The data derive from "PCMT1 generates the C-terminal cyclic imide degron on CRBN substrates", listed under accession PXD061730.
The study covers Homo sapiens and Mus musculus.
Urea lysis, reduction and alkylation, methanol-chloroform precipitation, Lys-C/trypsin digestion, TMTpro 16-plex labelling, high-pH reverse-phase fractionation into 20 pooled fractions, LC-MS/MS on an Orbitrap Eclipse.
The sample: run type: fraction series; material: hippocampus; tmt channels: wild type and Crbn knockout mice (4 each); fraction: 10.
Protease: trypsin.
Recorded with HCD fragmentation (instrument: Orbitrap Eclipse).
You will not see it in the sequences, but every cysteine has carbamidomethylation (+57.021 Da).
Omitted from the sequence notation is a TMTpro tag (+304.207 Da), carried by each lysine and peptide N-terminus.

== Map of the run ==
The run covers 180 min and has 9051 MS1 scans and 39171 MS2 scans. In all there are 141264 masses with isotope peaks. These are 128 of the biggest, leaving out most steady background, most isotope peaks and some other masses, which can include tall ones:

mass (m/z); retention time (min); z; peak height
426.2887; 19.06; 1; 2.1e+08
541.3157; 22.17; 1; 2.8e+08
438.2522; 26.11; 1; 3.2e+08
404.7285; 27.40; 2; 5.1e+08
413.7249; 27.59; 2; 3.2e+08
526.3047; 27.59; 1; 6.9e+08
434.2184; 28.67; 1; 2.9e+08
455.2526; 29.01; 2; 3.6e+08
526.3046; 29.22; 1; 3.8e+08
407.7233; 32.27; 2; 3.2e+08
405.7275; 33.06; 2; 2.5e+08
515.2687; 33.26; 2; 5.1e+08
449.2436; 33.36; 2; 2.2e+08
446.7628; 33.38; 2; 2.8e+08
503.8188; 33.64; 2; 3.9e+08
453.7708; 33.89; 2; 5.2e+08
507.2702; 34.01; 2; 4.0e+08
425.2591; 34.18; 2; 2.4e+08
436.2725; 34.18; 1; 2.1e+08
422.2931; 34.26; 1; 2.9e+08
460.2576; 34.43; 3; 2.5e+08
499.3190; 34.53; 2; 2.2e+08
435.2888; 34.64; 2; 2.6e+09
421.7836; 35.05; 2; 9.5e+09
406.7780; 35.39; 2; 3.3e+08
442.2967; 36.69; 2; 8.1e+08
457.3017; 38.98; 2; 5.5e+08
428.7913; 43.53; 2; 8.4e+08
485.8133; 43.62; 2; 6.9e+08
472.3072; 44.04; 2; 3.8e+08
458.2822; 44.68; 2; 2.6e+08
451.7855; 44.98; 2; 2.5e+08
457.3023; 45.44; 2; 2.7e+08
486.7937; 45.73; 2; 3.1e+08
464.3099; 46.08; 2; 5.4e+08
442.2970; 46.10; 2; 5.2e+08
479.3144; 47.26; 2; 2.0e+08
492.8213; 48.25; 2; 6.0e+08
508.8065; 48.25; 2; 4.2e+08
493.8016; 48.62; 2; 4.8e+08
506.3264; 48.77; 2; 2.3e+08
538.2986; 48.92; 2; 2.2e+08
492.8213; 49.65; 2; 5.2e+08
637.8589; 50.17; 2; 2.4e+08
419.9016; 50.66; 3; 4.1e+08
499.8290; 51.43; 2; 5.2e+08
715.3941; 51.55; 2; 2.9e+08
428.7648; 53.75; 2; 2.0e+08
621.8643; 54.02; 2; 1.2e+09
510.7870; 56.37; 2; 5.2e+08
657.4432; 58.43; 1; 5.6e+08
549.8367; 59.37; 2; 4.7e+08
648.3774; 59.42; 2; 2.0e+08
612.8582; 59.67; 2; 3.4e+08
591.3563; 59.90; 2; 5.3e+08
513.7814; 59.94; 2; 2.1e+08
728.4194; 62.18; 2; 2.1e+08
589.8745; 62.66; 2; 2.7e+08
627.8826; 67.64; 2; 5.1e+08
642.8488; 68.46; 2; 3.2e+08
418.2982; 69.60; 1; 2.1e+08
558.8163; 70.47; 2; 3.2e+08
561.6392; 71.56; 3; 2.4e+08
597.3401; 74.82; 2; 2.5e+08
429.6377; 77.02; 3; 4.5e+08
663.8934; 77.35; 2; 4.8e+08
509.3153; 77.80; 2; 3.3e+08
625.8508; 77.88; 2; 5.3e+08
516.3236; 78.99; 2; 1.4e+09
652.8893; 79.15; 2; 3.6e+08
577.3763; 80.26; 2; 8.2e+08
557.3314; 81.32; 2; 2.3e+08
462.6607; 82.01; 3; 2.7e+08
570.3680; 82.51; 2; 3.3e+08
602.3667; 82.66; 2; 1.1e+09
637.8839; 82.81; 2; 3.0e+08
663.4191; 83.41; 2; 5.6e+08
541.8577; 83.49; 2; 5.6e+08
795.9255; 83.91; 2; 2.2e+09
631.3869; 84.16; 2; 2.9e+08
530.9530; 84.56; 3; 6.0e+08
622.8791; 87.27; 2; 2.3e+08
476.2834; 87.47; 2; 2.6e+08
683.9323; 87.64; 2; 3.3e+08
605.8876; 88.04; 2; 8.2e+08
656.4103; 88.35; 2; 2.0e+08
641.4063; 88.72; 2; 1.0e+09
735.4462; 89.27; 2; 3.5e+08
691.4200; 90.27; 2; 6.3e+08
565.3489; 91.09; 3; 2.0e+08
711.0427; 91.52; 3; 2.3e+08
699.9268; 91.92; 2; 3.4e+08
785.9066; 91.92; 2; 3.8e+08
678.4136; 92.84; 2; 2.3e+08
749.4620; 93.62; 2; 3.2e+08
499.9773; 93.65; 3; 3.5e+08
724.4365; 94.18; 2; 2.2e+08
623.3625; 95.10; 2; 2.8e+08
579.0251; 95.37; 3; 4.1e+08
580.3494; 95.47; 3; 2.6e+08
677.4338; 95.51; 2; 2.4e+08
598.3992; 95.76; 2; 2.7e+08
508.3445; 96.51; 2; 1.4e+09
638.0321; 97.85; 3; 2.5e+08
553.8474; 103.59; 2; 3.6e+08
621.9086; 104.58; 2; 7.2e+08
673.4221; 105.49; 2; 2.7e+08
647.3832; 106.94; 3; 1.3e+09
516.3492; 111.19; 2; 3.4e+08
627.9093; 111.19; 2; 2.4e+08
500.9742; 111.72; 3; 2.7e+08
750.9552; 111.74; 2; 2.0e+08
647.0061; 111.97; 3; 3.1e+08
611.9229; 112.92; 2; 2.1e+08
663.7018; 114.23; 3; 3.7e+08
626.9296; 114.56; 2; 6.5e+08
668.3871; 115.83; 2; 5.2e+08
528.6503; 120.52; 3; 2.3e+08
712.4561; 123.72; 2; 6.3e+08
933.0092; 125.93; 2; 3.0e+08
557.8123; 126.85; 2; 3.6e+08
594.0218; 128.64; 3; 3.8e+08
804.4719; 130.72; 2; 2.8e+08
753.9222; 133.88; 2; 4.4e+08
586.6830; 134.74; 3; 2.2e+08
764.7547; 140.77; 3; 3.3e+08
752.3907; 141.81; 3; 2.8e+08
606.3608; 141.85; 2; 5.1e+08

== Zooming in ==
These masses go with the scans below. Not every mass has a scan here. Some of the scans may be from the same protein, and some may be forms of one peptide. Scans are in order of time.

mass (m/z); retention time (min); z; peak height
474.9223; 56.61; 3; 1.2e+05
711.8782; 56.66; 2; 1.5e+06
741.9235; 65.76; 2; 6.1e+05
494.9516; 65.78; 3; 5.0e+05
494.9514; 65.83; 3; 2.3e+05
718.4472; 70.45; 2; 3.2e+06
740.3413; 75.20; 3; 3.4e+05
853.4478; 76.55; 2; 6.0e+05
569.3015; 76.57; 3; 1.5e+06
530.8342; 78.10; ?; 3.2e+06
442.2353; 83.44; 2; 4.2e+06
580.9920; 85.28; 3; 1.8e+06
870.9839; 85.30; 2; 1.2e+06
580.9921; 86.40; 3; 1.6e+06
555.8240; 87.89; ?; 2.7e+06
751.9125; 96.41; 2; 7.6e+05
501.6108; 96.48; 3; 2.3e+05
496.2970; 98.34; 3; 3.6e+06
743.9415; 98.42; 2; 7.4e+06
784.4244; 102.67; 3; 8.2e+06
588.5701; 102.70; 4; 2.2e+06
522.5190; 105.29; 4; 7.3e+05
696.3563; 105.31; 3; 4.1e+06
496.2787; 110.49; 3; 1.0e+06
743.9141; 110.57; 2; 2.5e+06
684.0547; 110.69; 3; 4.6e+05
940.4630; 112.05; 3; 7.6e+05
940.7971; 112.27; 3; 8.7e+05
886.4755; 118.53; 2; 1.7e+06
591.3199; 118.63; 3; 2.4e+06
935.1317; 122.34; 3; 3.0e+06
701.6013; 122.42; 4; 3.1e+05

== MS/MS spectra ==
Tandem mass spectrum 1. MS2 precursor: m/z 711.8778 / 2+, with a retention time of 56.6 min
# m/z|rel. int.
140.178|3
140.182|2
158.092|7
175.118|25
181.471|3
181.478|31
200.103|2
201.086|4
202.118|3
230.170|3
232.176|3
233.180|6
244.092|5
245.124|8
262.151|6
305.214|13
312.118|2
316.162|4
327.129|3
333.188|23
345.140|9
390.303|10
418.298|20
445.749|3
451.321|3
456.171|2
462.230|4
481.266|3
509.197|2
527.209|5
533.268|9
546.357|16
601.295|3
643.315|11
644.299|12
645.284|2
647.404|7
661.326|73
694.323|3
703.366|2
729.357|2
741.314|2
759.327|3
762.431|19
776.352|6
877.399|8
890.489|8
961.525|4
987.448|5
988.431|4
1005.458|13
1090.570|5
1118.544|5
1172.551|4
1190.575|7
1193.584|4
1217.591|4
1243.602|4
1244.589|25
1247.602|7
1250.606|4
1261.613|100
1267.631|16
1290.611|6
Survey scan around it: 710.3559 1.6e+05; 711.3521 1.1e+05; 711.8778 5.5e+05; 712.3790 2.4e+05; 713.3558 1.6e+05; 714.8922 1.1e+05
Hits:
1. LQTDQAEASR (0.99)
From: Calcium-dependent secretion activator 2 (Cadps2, Q8BYR5)
Peak labels:
661.326 → y6
175.118 → y1
333.188 → y3
418.298 → b1
762.431 → b4
546.357 → b2
1005.458 → y9
305.214 → whole tag
644.299 → y6-17
643.315 → y6-18
390.303 → a1
345.140 → QTD internal
533.268 → y5
877.399 → y8
245.124 → y2-17
890.489 → b5
158.092 → y1-17
647.404 → b3
776.352 → y7
262.151 → y2
1090.570 → b7
244.092 → DQ internal
987.448 → y9-18
316.162 → y3-17
988.431 → y9-17
201.086 → AE internal
961.525 → b6
462.230 → y4
759.327 → y7-17
327.129 → QTD-18 internal
200.103 → QA internal
703.366 → precursor-17(2+)

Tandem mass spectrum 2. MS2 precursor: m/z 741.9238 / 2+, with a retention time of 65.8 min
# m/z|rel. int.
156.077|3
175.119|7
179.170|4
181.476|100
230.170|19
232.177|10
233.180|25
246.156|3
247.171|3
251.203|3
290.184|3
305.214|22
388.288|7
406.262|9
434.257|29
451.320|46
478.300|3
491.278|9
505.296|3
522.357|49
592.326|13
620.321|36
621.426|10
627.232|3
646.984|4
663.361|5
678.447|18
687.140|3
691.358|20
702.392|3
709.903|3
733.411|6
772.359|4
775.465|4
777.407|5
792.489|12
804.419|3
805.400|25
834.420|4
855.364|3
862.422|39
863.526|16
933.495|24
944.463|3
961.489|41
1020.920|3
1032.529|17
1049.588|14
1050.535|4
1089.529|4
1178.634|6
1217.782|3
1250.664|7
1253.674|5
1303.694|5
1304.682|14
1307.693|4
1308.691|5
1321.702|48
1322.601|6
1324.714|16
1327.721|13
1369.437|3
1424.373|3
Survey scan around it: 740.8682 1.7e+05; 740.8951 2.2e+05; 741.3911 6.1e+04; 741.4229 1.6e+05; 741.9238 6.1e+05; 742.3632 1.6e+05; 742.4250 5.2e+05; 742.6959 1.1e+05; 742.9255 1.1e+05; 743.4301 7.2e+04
Hits:
1. EGEANGVAK (0.99)
From: Signal transducer and activator of transcription 1 (Stat1, P42225)
Peak labels:
522.357 → y2
451.320 → y1
961.489 → b7
862.422 → b6
620.321 → b3
434.257 → b1
805.400 → b5
933.495 → a7
305.214 → whole tag
691.358 → b4
678.447 → y4
1032.529 → b8
863.526 → y6
1049.588 → y8
592.326 → a3
792.489 → y5
621.426 → y3
406.262 → a1
491.278 → b2
733.411 → precursor-17(2+)
663.361 → a4
777.407 → a5
775.465 → y5-17
944.463 → b7-17

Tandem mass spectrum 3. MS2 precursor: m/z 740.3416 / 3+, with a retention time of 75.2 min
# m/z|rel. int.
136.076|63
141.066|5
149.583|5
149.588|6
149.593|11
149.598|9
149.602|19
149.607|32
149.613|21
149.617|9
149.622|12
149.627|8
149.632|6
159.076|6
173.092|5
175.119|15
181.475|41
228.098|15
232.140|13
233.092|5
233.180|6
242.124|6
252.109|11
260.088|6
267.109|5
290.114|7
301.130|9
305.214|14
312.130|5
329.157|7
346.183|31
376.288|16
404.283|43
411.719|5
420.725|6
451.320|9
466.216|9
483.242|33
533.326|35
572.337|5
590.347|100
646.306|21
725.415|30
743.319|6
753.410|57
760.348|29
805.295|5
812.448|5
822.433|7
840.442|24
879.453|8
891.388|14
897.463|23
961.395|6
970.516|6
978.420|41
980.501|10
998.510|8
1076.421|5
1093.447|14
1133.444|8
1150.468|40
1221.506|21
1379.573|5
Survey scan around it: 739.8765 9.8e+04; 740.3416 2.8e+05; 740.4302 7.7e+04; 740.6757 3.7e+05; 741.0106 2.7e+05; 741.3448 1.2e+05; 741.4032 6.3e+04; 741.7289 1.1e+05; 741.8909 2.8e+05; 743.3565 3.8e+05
Hits:
1. VEGYSGTAGDSMNYHNGR (0.99)
From: Tenascin (Tnc, Q80YX1)
Peak labels:
590.347 → b3
136.076 → imm(Y)
753.410 → b4
404.283 → b1
978.420 → y8
1150.468 → y10
533.326 → b2
483.242 → y4
346.183 → y3
725.415 → a4
760.348 → y6
840.442 → b5
897.463 → b6
646.306 → y5
1221.506 → y11
376.288 → a1
175.119 → y1
1093.447 → y9
891.388 → y7
305.214 → whole tag
232.140 → y2
252.109 → HN internal
980.501 → b7-18
466.216 → y4-17
301.130 → YH internal
879.453 → b6-18
998.510 → b7
1133.444 → y10-17
329.157 → y3-17
822.433 → b5-18
260.088 → GDS internal
961.395 → y8-17
159.076 → GT internal
970.516 → a7
743.319 → y6-17
242.124 → y4(2+)
812.448 → a5
1379.573 → y13
173.092 → TA internal
1076.421 → y9-17
141.066 → GT-18 internal
572.337 → b3-18

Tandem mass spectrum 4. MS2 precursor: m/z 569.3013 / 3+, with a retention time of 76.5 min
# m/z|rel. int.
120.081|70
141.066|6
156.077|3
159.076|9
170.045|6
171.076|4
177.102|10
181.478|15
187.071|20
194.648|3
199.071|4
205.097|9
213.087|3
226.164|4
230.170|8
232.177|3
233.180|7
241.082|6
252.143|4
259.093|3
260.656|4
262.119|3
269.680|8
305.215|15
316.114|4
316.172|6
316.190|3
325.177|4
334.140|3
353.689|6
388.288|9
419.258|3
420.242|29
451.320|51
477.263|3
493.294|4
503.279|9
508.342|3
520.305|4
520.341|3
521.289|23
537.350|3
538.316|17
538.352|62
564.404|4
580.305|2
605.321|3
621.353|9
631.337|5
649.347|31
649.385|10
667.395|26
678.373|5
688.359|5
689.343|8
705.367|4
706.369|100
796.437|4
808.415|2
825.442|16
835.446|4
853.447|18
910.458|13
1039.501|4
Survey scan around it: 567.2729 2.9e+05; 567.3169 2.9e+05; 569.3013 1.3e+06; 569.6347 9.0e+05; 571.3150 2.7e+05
Hits:
1. DTQGFGEESK (0.99)
From: Small integral membrane protein 7 (Smim7, Q5RKS2)
Peak labels:
706.369 → b4
120.081 → imm(F)
538.352 → y2
451.320 → y1
649.347 → b3
420.242 → b1
667.395 → y3
521.289 → b2
187.071 → GE internal
853.447 → precursor(2+)
305.215 → whole tag
910.458 → b6
649.385 → y3-18
177.102 → GF-28 internal
159.076 → GE-28 internal
205.097 → GF internal
621.353 → a3
503.279 → b2-18
689.343 → b4-17
269.680 → y2(2+)
241.082 → EE-18 internal
631.337 → b3-18
688.359 → b4-18
678.373 → a4
796.437 → y4
493.294 → a2
226.164 → y1(2+)
1039.501 → b7
316.114 → GEE internal
835.446 → y5-18
259.093 → EE internal
262.119 → GFG internal
520.341 → y2-18
334.140 → FGE internal

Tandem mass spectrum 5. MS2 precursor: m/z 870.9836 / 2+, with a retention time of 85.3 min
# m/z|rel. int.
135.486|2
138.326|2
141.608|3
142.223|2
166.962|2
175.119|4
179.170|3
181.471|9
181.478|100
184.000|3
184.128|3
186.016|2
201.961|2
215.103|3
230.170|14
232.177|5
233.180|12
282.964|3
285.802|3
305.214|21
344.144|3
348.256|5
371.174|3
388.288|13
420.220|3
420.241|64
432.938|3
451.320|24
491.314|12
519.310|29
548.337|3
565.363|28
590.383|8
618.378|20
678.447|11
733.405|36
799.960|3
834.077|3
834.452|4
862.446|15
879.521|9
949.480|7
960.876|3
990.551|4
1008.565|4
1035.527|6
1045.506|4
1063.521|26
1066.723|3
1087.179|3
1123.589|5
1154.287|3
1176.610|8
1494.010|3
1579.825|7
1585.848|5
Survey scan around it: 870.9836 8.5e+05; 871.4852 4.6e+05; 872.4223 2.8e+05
Hits:
1. DVVDESNINK (0.99)
From: Neurofibromin (Nf1, Q04690)
Peak labels:
420.241 → b1
733.405 → b4
519.310 → b2
565.363 → y2
1063.521 → b7
451.320 → y1
305.214 → whole tag
618.378 → b3
862.446 → b5
491.314 → a2
678.447 → y3
879.521 → y5
590.383 → a3
1176.610 → b8
949.480 → b6
1035.527 → a7
1123.589 → y7
834.452 → a5
1045.506 → b7-18
1008.565 → y6
990.551 → y6-18
215.103 → VD internal
548.337 → y2-17
344.144 → VDE internal

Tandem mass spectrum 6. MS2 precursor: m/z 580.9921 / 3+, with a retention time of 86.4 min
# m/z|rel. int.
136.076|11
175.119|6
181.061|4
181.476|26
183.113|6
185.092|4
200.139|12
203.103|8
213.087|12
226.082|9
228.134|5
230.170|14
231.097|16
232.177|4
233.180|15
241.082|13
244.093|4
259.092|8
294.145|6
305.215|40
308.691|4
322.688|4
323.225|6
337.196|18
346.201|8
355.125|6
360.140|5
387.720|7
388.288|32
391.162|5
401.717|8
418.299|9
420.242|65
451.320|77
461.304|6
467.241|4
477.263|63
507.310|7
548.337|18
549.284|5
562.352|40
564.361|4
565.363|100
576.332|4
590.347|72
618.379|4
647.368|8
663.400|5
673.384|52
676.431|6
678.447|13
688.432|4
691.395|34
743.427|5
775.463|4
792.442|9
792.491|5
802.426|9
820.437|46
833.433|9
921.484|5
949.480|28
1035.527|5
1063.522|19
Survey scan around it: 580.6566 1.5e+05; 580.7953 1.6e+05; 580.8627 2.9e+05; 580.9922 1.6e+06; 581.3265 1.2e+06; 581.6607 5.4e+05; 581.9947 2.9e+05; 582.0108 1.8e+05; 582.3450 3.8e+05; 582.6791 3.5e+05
Same neutral mass as scan 5, in a different charge state. Shared peaks include scan 5's b1, b3, b6, b7, y1, y2 and y3.
Hits:
1. DVVDESNINK (0.70)
2. DVVDSENINK (0.25)
From: Neurofibromin (Nf1, Q04690), if the peptide is right
Peak labels for the first candidate:
565.363 → y2
451.320 → y1
420.242 → b1
305.215 → whole tag
949.480 → b6
1063.522 → b7
548.337 → y2-17
678.447 → y3
792.491 → y4
921.484 → a6
1035.527 → a7
775.463 → y4-17
618.379 → b3

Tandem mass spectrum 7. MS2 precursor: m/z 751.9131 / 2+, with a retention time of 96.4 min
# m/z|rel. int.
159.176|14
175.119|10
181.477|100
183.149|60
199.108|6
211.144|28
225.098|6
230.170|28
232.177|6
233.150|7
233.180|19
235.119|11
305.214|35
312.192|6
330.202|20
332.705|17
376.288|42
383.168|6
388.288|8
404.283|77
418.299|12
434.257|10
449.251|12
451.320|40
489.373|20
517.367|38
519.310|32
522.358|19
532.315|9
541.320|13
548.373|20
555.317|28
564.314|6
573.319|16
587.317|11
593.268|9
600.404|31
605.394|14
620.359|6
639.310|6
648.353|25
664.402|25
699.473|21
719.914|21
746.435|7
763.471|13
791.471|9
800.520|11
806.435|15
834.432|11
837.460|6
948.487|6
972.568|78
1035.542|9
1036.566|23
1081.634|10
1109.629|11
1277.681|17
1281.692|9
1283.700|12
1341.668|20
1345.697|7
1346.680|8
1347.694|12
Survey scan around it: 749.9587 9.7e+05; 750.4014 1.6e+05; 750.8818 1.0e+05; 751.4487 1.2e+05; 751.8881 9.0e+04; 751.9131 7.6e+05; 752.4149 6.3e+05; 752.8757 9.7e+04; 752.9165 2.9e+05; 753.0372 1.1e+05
Hits:
1. VDEWM[Oxidation]AK (0.99)
From: ERI1 exoribonuclease 3 (Eri3, Q8C460)
Peak labels:
404.283 → b1
376.288 → a1
451.320 → y1
305.214 → whole tag
519.310 → b2
648.353 → b3
719.914 → precursor-64(2+)
522.358 → y2
806.435 → a4
605.394 → y3-64
834.432 → b4
1035.542 → y6-64
791.471 → y4-64
620.359 → a3
837.460 → y4-18

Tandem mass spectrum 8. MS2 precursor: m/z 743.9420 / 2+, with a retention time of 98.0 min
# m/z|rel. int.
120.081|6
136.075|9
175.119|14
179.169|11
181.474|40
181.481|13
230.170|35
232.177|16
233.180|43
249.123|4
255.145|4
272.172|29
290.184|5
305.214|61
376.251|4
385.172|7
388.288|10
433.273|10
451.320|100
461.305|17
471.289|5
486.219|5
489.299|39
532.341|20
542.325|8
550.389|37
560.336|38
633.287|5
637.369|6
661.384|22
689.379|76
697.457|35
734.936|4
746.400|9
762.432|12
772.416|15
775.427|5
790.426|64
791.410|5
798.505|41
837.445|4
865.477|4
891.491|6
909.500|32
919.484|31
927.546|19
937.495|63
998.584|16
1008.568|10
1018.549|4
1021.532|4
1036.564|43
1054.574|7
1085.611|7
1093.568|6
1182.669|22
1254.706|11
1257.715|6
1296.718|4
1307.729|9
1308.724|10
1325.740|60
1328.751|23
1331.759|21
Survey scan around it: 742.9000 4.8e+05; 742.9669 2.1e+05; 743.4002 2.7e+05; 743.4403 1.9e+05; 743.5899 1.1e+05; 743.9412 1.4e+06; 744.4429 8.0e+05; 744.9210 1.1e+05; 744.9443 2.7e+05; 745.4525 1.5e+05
Hits:
1. PSAETFVK (0.99)
From: Very-long-chain 3-oxoacyl-CoA reductase (Hsd17b12, O70503)
Peak labels:
451.320 → y1
689.379 → b4
790.426 → b5
937.495 → b6
305.214 → whole tag
1036.564 → b7
798.505 → y4
489.299 → b2
560.336 → b3
550.389 → y2
697.457 → y3
909.500 → a6
919.484 → b6-18
661.384 → a4
532.341 → a3
927.546 → y5
461.305 → a2
998.584 → y6
772.416 → b5-18
762.432 → a5
1008.568 → a7
542.325 → b3-18
1085.611 → y7
120.081 → imm(F)
471.289 → b2-18
249.123 → TF internal
1018.549 → b7-18
734.936 → precursor-18(2+)

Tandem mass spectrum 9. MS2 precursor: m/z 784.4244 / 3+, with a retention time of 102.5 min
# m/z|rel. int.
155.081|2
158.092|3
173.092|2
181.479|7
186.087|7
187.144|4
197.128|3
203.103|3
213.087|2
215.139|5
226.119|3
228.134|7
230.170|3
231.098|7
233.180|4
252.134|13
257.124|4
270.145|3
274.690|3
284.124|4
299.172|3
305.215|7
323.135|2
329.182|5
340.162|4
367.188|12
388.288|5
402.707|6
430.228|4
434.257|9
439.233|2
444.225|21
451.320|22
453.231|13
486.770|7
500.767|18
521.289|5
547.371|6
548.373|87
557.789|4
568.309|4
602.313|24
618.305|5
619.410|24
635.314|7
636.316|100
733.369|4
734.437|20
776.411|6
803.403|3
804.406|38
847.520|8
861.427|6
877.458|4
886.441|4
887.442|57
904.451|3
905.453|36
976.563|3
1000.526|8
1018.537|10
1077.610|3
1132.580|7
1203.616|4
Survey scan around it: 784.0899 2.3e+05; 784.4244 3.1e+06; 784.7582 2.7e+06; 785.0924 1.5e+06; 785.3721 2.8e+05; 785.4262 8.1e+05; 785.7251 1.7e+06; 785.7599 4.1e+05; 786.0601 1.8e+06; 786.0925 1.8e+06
Hits:
1. ESDPATINAATEIDAPK (0.99)
From: Tenascin (Tnc, Q80YX1)
Peak labels:
636.316 → b3
548.373 → y2
887.442 → b6-18
804.406 → b5
905.453 → b6
619.410 → y3
451.320 → y1
734.437 → y4
252.134 → PAT-18 internal
1018.537 → b7
434.257 → b1
847.520 → y5
1000.526 → b7-18
305.215 → whole tag
186.087 → NA internal
1132.580 → b8
231.098 → TE internal
228.134 → IN internal
776.411 → a5
329.182 → TIN internal
521.289 → b2
618.305 → b3-18
215.139 → TI internal
187.144 → TI-28 internal
733.369 → b4
1203.616 → b9
284.124 → DPA internal
568.309 → PATINA internal
877.458 → a6
257.124 → NAA internal
203.103 → TE-28 internal
1077.610 → y7
274.690 → y2(2+)
158.092 → NA-28 internal
270.145 → PAT internal
197.128 → TI-18 internal
976.563 → y6
299.172 → INA internal
213.087 → DP internal
173.092 → AT internal
155.081 → AT-18 internal

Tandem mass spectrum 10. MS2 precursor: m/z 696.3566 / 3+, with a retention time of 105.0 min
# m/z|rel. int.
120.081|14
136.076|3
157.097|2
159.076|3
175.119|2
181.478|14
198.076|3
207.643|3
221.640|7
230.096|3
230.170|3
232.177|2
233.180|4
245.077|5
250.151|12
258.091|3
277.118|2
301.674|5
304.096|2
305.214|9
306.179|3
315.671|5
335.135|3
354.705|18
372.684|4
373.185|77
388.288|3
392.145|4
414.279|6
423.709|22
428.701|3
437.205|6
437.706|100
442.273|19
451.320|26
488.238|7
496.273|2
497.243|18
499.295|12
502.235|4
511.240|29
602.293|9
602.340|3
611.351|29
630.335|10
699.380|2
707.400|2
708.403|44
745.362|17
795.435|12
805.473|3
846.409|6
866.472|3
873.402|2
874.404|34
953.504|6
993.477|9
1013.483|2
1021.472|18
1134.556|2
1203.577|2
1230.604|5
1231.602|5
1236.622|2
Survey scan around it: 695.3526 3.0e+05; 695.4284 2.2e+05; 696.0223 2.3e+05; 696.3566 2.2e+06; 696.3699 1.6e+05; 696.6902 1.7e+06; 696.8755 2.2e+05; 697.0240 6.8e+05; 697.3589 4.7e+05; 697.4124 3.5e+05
Hits:
1. HGMDEFISASPCK (0.99)
From: Calcium-dependent secretion activator 2 (Cadps2, Q8BYR5)
Peak labels:
437.706 → b5(2+)
373.185 → b4(2+)
708.403 → y3
874.404 → b5
611.351 → y2
511.240 → b6(2+)
451.320 → y1
442.273 → b1
354.705 → y3(2+)
1021.472 → b6
745.362 → b4
120.081 → imm(F)
499.295 → b2
795.435 → y4
250.151 → b2(2+)
630.335 → b3
305.214 → whole tag
993.477 → a6
602.293 → b8-18(2+)
221.640 → b1(2+)
846.409 → a5
414.279 → a1
953.504 → y6
245.077 → DE internal
315.671 → b3(2+)
502.235 → b6-18(2+)
392.145 → DEF internal
428.701 → b5-18(2+)
602.340 → a3
866.472 → y5
306.179 → y2(2+)
258.091 → PC internal
159.076 → SA internal
230.096 → PC-28 internal
1134.556 → b7
1203.577 → b8-18
277.118 → EF internal
304.096 → GMD internal

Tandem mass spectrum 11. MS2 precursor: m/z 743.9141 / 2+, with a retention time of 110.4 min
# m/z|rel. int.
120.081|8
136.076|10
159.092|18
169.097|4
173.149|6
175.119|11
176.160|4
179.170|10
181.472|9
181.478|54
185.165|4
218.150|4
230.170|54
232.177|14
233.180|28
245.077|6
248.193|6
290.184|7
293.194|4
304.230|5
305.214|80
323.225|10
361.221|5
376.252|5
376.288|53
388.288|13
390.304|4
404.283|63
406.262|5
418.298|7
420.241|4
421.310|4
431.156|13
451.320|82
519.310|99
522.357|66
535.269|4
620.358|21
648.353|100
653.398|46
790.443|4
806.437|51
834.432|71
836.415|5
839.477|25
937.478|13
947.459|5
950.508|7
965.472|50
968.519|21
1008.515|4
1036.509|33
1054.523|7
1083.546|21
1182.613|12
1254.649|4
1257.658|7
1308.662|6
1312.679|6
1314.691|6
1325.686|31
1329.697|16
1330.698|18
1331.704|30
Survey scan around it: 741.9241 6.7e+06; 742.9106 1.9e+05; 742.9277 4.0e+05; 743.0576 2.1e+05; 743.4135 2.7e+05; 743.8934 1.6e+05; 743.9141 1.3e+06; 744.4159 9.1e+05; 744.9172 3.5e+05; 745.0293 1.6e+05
Relative to scan 7, the neutral mass is about 16.00 Da lighter. Shared peaks include scan 7's b1, b2, b3, b4, y1 and y2.
Hits:
1. VDEWMAK (0.99)
From: ERI1 exoribonuclease 3 (Eri3, Q8C460)
Peak labels:
648.353 → b3
519.310 → b2
451.320 → y1
305.214 → whole tag
834.432 → b4
522.357 → y2
404.283 → b1
376.288 → a1
806.437 → a4
965.472 → b5
653.398 → y3
1036.509 → b6
839.477 → y4
620.358 → a3
968.519 → y5
1083.546 → y6
159.092 → imm(W)
937.478 → a5
431.156 → DEW internal
950.508 → y5-18
245.077 → DE internal
947.459 → b5-18
420.241 → y4(2+)
1008.515 → a6

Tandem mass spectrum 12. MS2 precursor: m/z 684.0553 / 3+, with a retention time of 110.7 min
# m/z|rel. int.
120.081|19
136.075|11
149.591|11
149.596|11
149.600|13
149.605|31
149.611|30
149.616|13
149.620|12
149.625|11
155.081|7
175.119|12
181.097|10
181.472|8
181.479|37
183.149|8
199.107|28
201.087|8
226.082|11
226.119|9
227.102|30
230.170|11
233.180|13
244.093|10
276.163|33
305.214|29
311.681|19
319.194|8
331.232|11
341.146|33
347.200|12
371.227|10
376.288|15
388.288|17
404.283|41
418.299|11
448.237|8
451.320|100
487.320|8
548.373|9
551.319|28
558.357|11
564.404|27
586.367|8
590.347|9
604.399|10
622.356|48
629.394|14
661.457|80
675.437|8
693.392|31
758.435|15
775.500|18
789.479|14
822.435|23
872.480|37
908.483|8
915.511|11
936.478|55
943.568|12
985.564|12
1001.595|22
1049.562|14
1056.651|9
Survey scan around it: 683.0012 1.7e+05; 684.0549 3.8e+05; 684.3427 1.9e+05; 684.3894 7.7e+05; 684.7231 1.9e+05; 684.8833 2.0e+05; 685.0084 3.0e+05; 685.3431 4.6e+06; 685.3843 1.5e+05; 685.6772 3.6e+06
Hits:
1. VM[Oxidation]AAENIPENPLK (0.99)
From: Signal transducer and activator of transcription 1 (Stat1, P42225)
Peak labels:
451.320 → y1
661.457 → y3
936.478 → b6
622.356 → b3
404.283 → b1
872.480 → b6-64
341.146 → PEN internal
693.392 → b4
227.102 → PE internal
305.214 → whole tag
551.319 → b2
199.107 → PE-28 internal
564.404 → y2
822.435 → b5
1001.595 → y6
775.500 → y4
376.288 → a1
758.435 → b5-64
629.394 → b4-64
1049.562 → b7
985.564 → b7-64
226.082 → EN-18 internal
331.232 → y3(2+)
558.357 → b3-64
244.093 → EN internal
487.320 → b2-64
201.087 → AE internal
908.483 → a6

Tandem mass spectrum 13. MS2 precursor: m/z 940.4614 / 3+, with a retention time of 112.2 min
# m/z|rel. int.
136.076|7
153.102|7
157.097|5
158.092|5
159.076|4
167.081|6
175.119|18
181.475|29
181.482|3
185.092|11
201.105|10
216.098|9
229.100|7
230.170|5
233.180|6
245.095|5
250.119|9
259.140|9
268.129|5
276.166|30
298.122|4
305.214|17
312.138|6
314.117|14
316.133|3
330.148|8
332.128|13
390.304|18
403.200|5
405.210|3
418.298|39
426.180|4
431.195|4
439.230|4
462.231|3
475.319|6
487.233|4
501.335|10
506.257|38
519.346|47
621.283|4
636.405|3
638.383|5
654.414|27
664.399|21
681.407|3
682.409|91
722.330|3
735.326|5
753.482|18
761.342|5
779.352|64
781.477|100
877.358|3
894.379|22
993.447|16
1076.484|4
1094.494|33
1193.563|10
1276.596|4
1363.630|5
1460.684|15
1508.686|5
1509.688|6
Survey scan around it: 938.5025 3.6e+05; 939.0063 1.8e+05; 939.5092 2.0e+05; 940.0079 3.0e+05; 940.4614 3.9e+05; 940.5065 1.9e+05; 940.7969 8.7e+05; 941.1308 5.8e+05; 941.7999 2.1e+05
Hits:
1. ITYVPM[Oxidation]TGGAPSMVTVDGTDTETR (0.95)
From: Tenascin (Tnc, Q80YX1)
Peak labels:
781.477 → b4
682.409 → b3
779.352 → y7
519.346 → b2
418.298 → b1
506.257 → y4
1094.494 → y10
276.166 → y2
654.414 → a3
894.379 → y8
664.399 → b3-18
175.119 → y1
390.304 → a1
753.482 → a4
305.214 → whole tag
993.447 → y9
185.092 → PS internal
1193.563 → y11
501.335 → b2-18
216.098 → TGG internal
259.140 → y2-17
136.076 → imm(Y)
1509.688 → y14 iso1
167.081 → PS-18 internal
245.095 → PM[Oxidation] internal
1508.686 → y14
157.097 → PS-28 internal
761.342 → y7-18
158.092 → y1-17
298.122 → PSM-18 internal
621.283 → y5
1076.484 → y10-18
159.076 → TG internal
722.330 → y6
877.358 → y8-17
405.210 → y3
316.133 → PSM internal

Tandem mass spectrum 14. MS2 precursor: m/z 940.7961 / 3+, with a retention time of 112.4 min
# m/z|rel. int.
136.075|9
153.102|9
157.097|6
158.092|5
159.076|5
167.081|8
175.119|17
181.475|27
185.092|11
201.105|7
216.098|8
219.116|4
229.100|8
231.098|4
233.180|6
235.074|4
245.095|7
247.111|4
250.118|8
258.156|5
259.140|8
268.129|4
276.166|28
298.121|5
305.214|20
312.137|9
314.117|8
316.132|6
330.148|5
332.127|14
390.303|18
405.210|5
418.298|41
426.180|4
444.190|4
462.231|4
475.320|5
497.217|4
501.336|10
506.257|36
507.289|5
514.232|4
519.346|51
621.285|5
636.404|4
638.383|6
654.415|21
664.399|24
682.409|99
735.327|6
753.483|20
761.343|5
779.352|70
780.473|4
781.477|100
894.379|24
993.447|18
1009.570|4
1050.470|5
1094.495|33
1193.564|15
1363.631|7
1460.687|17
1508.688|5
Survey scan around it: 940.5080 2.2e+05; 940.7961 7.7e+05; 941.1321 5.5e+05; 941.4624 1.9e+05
Hits:
1. ITYVPMTGGAPSM[Oxidation]VTVDGTDTETR picked at isotope +1 (0.50)
2. ITYVPM[Oxidation]TGGAPSMVTVDGTDTETR picked at isotope +1 (0.40)
From: Tenascin (Tnc, Q80YX1)
Peak labels for the first candidate:
781.477 → b4
682.409 → b3
779.352 → y7
519.346 → b2
418.298 → b1
506.257 → y4
1094.495 → y10
276.166 → y2
894.379 → y8
664.399 → b3-18
654.415 → a3
753.483 → a4
305.214 → whole tag
390.303 → a1
993.447 → y9
175.119 → y1
1460.687 → y14-64
1193.564 → y11
332.127 → PSM[Oxidation] internal
185.092 → PS internal
501.336 → b2-18
312.137 → PMT-18 internal
136.075 → imm(Y)
259.140 → y2-17
229.100 → PM internal
167.081 → PS-18 internal
314.117 → PSM[Oxidation]-18 internal
216.098 → TGG internal
1363.631 → y13-64
201.105 → PM-28 internal
157.097 → PS-28 internal
621.285 → y5
761.343 → y7-18
158.092 → y1-17
405.210 → y3
258.156 → y2-18
330.148 → PMT internal
159.076 → TG internal
1009.570 → b6
444.190 → PMTGG internal
219.116 → M[Oxidation]V-28 internal
235.074 → SM[Oxidation] internal
247.111 → M[Oxidation]V internal
231.098 → TE internal

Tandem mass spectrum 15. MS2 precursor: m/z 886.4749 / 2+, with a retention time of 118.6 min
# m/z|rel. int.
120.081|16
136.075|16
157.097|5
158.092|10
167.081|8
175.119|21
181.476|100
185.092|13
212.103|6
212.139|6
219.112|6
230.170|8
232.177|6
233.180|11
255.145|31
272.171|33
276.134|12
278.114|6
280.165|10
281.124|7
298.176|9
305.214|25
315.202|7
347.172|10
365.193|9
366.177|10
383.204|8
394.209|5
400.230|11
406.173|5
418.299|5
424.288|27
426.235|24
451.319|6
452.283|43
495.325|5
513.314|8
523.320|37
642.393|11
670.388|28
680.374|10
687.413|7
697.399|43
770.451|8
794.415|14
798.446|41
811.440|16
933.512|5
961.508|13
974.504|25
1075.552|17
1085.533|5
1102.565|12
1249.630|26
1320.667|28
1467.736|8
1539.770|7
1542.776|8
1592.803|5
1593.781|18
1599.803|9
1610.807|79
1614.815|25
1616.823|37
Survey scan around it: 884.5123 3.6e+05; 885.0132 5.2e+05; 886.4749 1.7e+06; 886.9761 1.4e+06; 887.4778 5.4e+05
Hits:
1. FAFQYNPSLQPR (0.99)
From: Neurofibromin (Nf1, Q04690)
Peak labels:
452.283 → b1
697.399 → y6
798.446 → b4
523.320 → b2
272.171 → y2
255.145 → y2-17
670.388 → b3
1320.667 → y11
424.288 → a1
1249.630 → y10
305.214 → whole tag
974.504 → y8
426.235 → PSLQ internal
175.119 → y1
1075.552 → b6
136.075 → imm(Y)
811.440 → y7
120.081 → imm(F)
794.415 → y7-17
961.508 → b5
185.092 → PS internal
1102.565 → y9
276.134 → FQ internal
400.230 → y3
642.393 → a3
680.374 → y6-17
347.172 → AFQ internal
280.165 → PSL-18 internal
158.092 → y1-17
298.176 → PSL internal
770.451 → a4
167.081 → PS-18 internal
513.314 → y4
383.204 → y3-17
219.112 → AF internal
212.103 → NP internal
278.114 → YN internal
1085.533 → y9-17
157.097 → PS-28 internal
933.512 → a5
495.325 → a2
406.173 → QYN internal

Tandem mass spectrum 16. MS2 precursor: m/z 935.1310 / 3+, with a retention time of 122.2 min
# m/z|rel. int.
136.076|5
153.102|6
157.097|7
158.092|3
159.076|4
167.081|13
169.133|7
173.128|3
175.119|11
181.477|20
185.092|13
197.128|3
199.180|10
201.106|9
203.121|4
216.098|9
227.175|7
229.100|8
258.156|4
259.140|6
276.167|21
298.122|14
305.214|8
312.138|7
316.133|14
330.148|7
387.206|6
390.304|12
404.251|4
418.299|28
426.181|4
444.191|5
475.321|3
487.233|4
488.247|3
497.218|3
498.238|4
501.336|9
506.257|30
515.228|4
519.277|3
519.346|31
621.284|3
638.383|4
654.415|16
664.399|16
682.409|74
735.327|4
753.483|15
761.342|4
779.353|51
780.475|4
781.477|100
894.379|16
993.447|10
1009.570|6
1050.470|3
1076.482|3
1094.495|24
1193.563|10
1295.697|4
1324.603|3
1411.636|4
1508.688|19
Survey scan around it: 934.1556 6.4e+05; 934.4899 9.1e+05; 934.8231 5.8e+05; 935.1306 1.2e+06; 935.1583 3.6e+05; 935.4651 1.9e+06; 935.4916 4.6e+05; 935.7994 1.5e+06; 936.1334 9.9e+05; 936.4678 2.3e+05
Relative to scan 13, this peptide measures about 15.99 Da lighter. Recurring here: scan 13's y4, y5, y7, y8, y9, y10, y11 and y14.
Hits:
1. ITYVPMTGGAPSMVTVDGTDTETR (0.99)
From: Tenascin (Tnc, Q80YX1)
Peak labels:
781.477 → b4
682.409 → b3
779.353 → y7
519.346 → b2
506.257 → y4
418.299 → b1
1094.495 → y10
276.167 → y2
1508.688 → y14
654.415 → a3
894.379 → y8
664.399 → b3-18
753.483 → a4
298.122 → PSM-18 internal
316.133 → PSM internal
185.092 → PS internal
167.081 → PS-18 internal
390.304 → a1
175.119 → y1
993.447 → y9
1193.563 → y11
201.106 → PM-28 internal
501.336 → b2-18
216.098 → TGG internal
229.100 → PM internal
305.214 → whole tag
312.138 → PMT-18 internal
330.148 → PMT internal
169.133 → VP-28 internal
157.097 → PS-28 internal
1009.570 → b6
259.140 → y2-17
444.191 → PMTGG internal
136.076 → imm(Y)
159.076 → TG internal
258.156 → y2-18
1411.636 → y13
761.342 → y7-18
515.228 → PMTGGA internal
1295.697 → b10
1324.603 → y12
158.092 → y1-17
1076.482 → y10-18
197.128 → VP internal
621.284 → y5
488.247 → y4-18

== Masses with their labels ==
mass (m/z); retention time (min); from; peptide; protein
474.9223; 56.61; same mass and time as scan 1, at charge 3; LQTDQAEASR; Cadps2
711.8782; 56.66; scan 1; LQTDQAEASR; Cadps2
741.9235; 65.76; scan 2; EGEANGVAK; Stat1
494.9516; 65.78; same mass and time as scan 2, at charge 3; EGEANGVAK; Stat1
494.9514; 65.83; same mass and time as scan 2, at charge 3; EGEANGVAK; Stat1
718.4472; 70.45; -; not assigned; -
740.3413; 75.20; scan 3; VEGYSGTAGDSMNYHNGR; Tnc
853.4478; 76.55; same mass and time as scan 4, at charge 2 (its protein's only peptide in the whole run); DTQGFGEESK; Smim7 (rests on one peptide)
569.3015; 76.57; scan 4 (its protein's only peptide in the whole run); DTQGFGEESK; Smim7 (rests on one peptide)
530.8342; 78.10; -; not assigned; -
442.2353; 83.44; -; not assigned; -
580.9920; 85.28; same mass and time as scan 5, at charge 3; DVVDESNINK; Nf1
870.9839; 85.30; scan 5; DVVDESNINK; Nf1
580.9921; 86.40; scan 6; DVVDESNINK (uncertain); Nf1, if the peptide is right
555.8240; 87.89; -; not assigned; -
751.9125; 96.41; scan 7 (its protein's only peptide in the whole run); VDEWM[Oxidation]AK; Eri3 (rests on one peptide)
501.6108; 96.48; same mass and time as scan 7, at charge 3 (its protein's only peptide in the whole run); VDEWM[Oxidation]AK; Eri3 (rests on one peptide)
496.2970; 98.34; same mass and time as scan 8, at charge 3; PSAETFVK; Hsd17b12
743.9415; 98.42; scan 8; PSAETFVK; Hsd17b12
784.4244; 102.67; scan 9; ESDPATINAATEIDAPK; Tnc
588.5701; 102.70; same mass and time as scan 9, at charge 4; ESDPATINAATEIDAPK; Tnc
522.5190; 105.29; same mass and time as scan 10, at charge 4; HGMDEFISASPCK; Cadps2
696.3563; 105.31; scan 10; HGMDEFISASPCK; Cadps2
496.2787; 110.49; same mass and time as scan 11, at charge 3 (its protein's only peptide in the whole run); VDEWMAK; Eri3 (rests on one peptide)
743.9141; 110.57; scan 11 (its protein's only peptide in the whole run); VDEWMAK; Eri3 (rests on one peptide)
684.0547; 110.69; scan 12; VM[Oxidation]AAENIPENPLK; Stat1
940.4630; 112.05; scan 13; ITYVPM[Oxidation]TGGAPSMVTVDGTDTETR; Tnc
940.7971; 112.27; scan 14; ITYVPMTGGAPSM[Oxidation]VTVDGTDTETR picked at isotope +1 (site uncertain); Tnc
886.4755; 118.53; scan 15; FAFQYNPSLQPR; Nf1
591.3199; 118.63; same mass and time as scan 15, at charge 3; FAFQYNPSLQPR; Nf1
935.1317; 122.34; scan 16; ITYVPMTGGAPSMVTVDGTDTETR; Tnc
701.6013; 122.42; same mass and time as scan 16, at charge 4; ITYVPMTGGAPSMVTVDGTDTETR; Tnc

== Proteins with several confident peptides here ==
- Scans 1 and 10: 2 peptides of Calcium-dependent secretion activator 2 (Cadps2, Q8BYR5). These scans cover residues 401-410 and 629-641 of its 1297 residues.
- Scans 2 and 12: 2 peptides of Signal transducer and activator of transcription 1 (Stat1, P42225). These scans cover residues 181-189 and 653-665 of its 749 residues.
- Scans 3, 9, 13, 14 and 16: 3 peptides of Tenascin (Tnc, Q80YX1). These scans cover residues 973-989, 1651-1674 and 2012-2029 of its 2110 residues.
- Scans 5 and 15: 2 peptides of Neurofibromin (Nf1, Q04690). These scans cover residues 287-296 and 2238-2249 of its 2841 residues. Scan 6 may belong here too.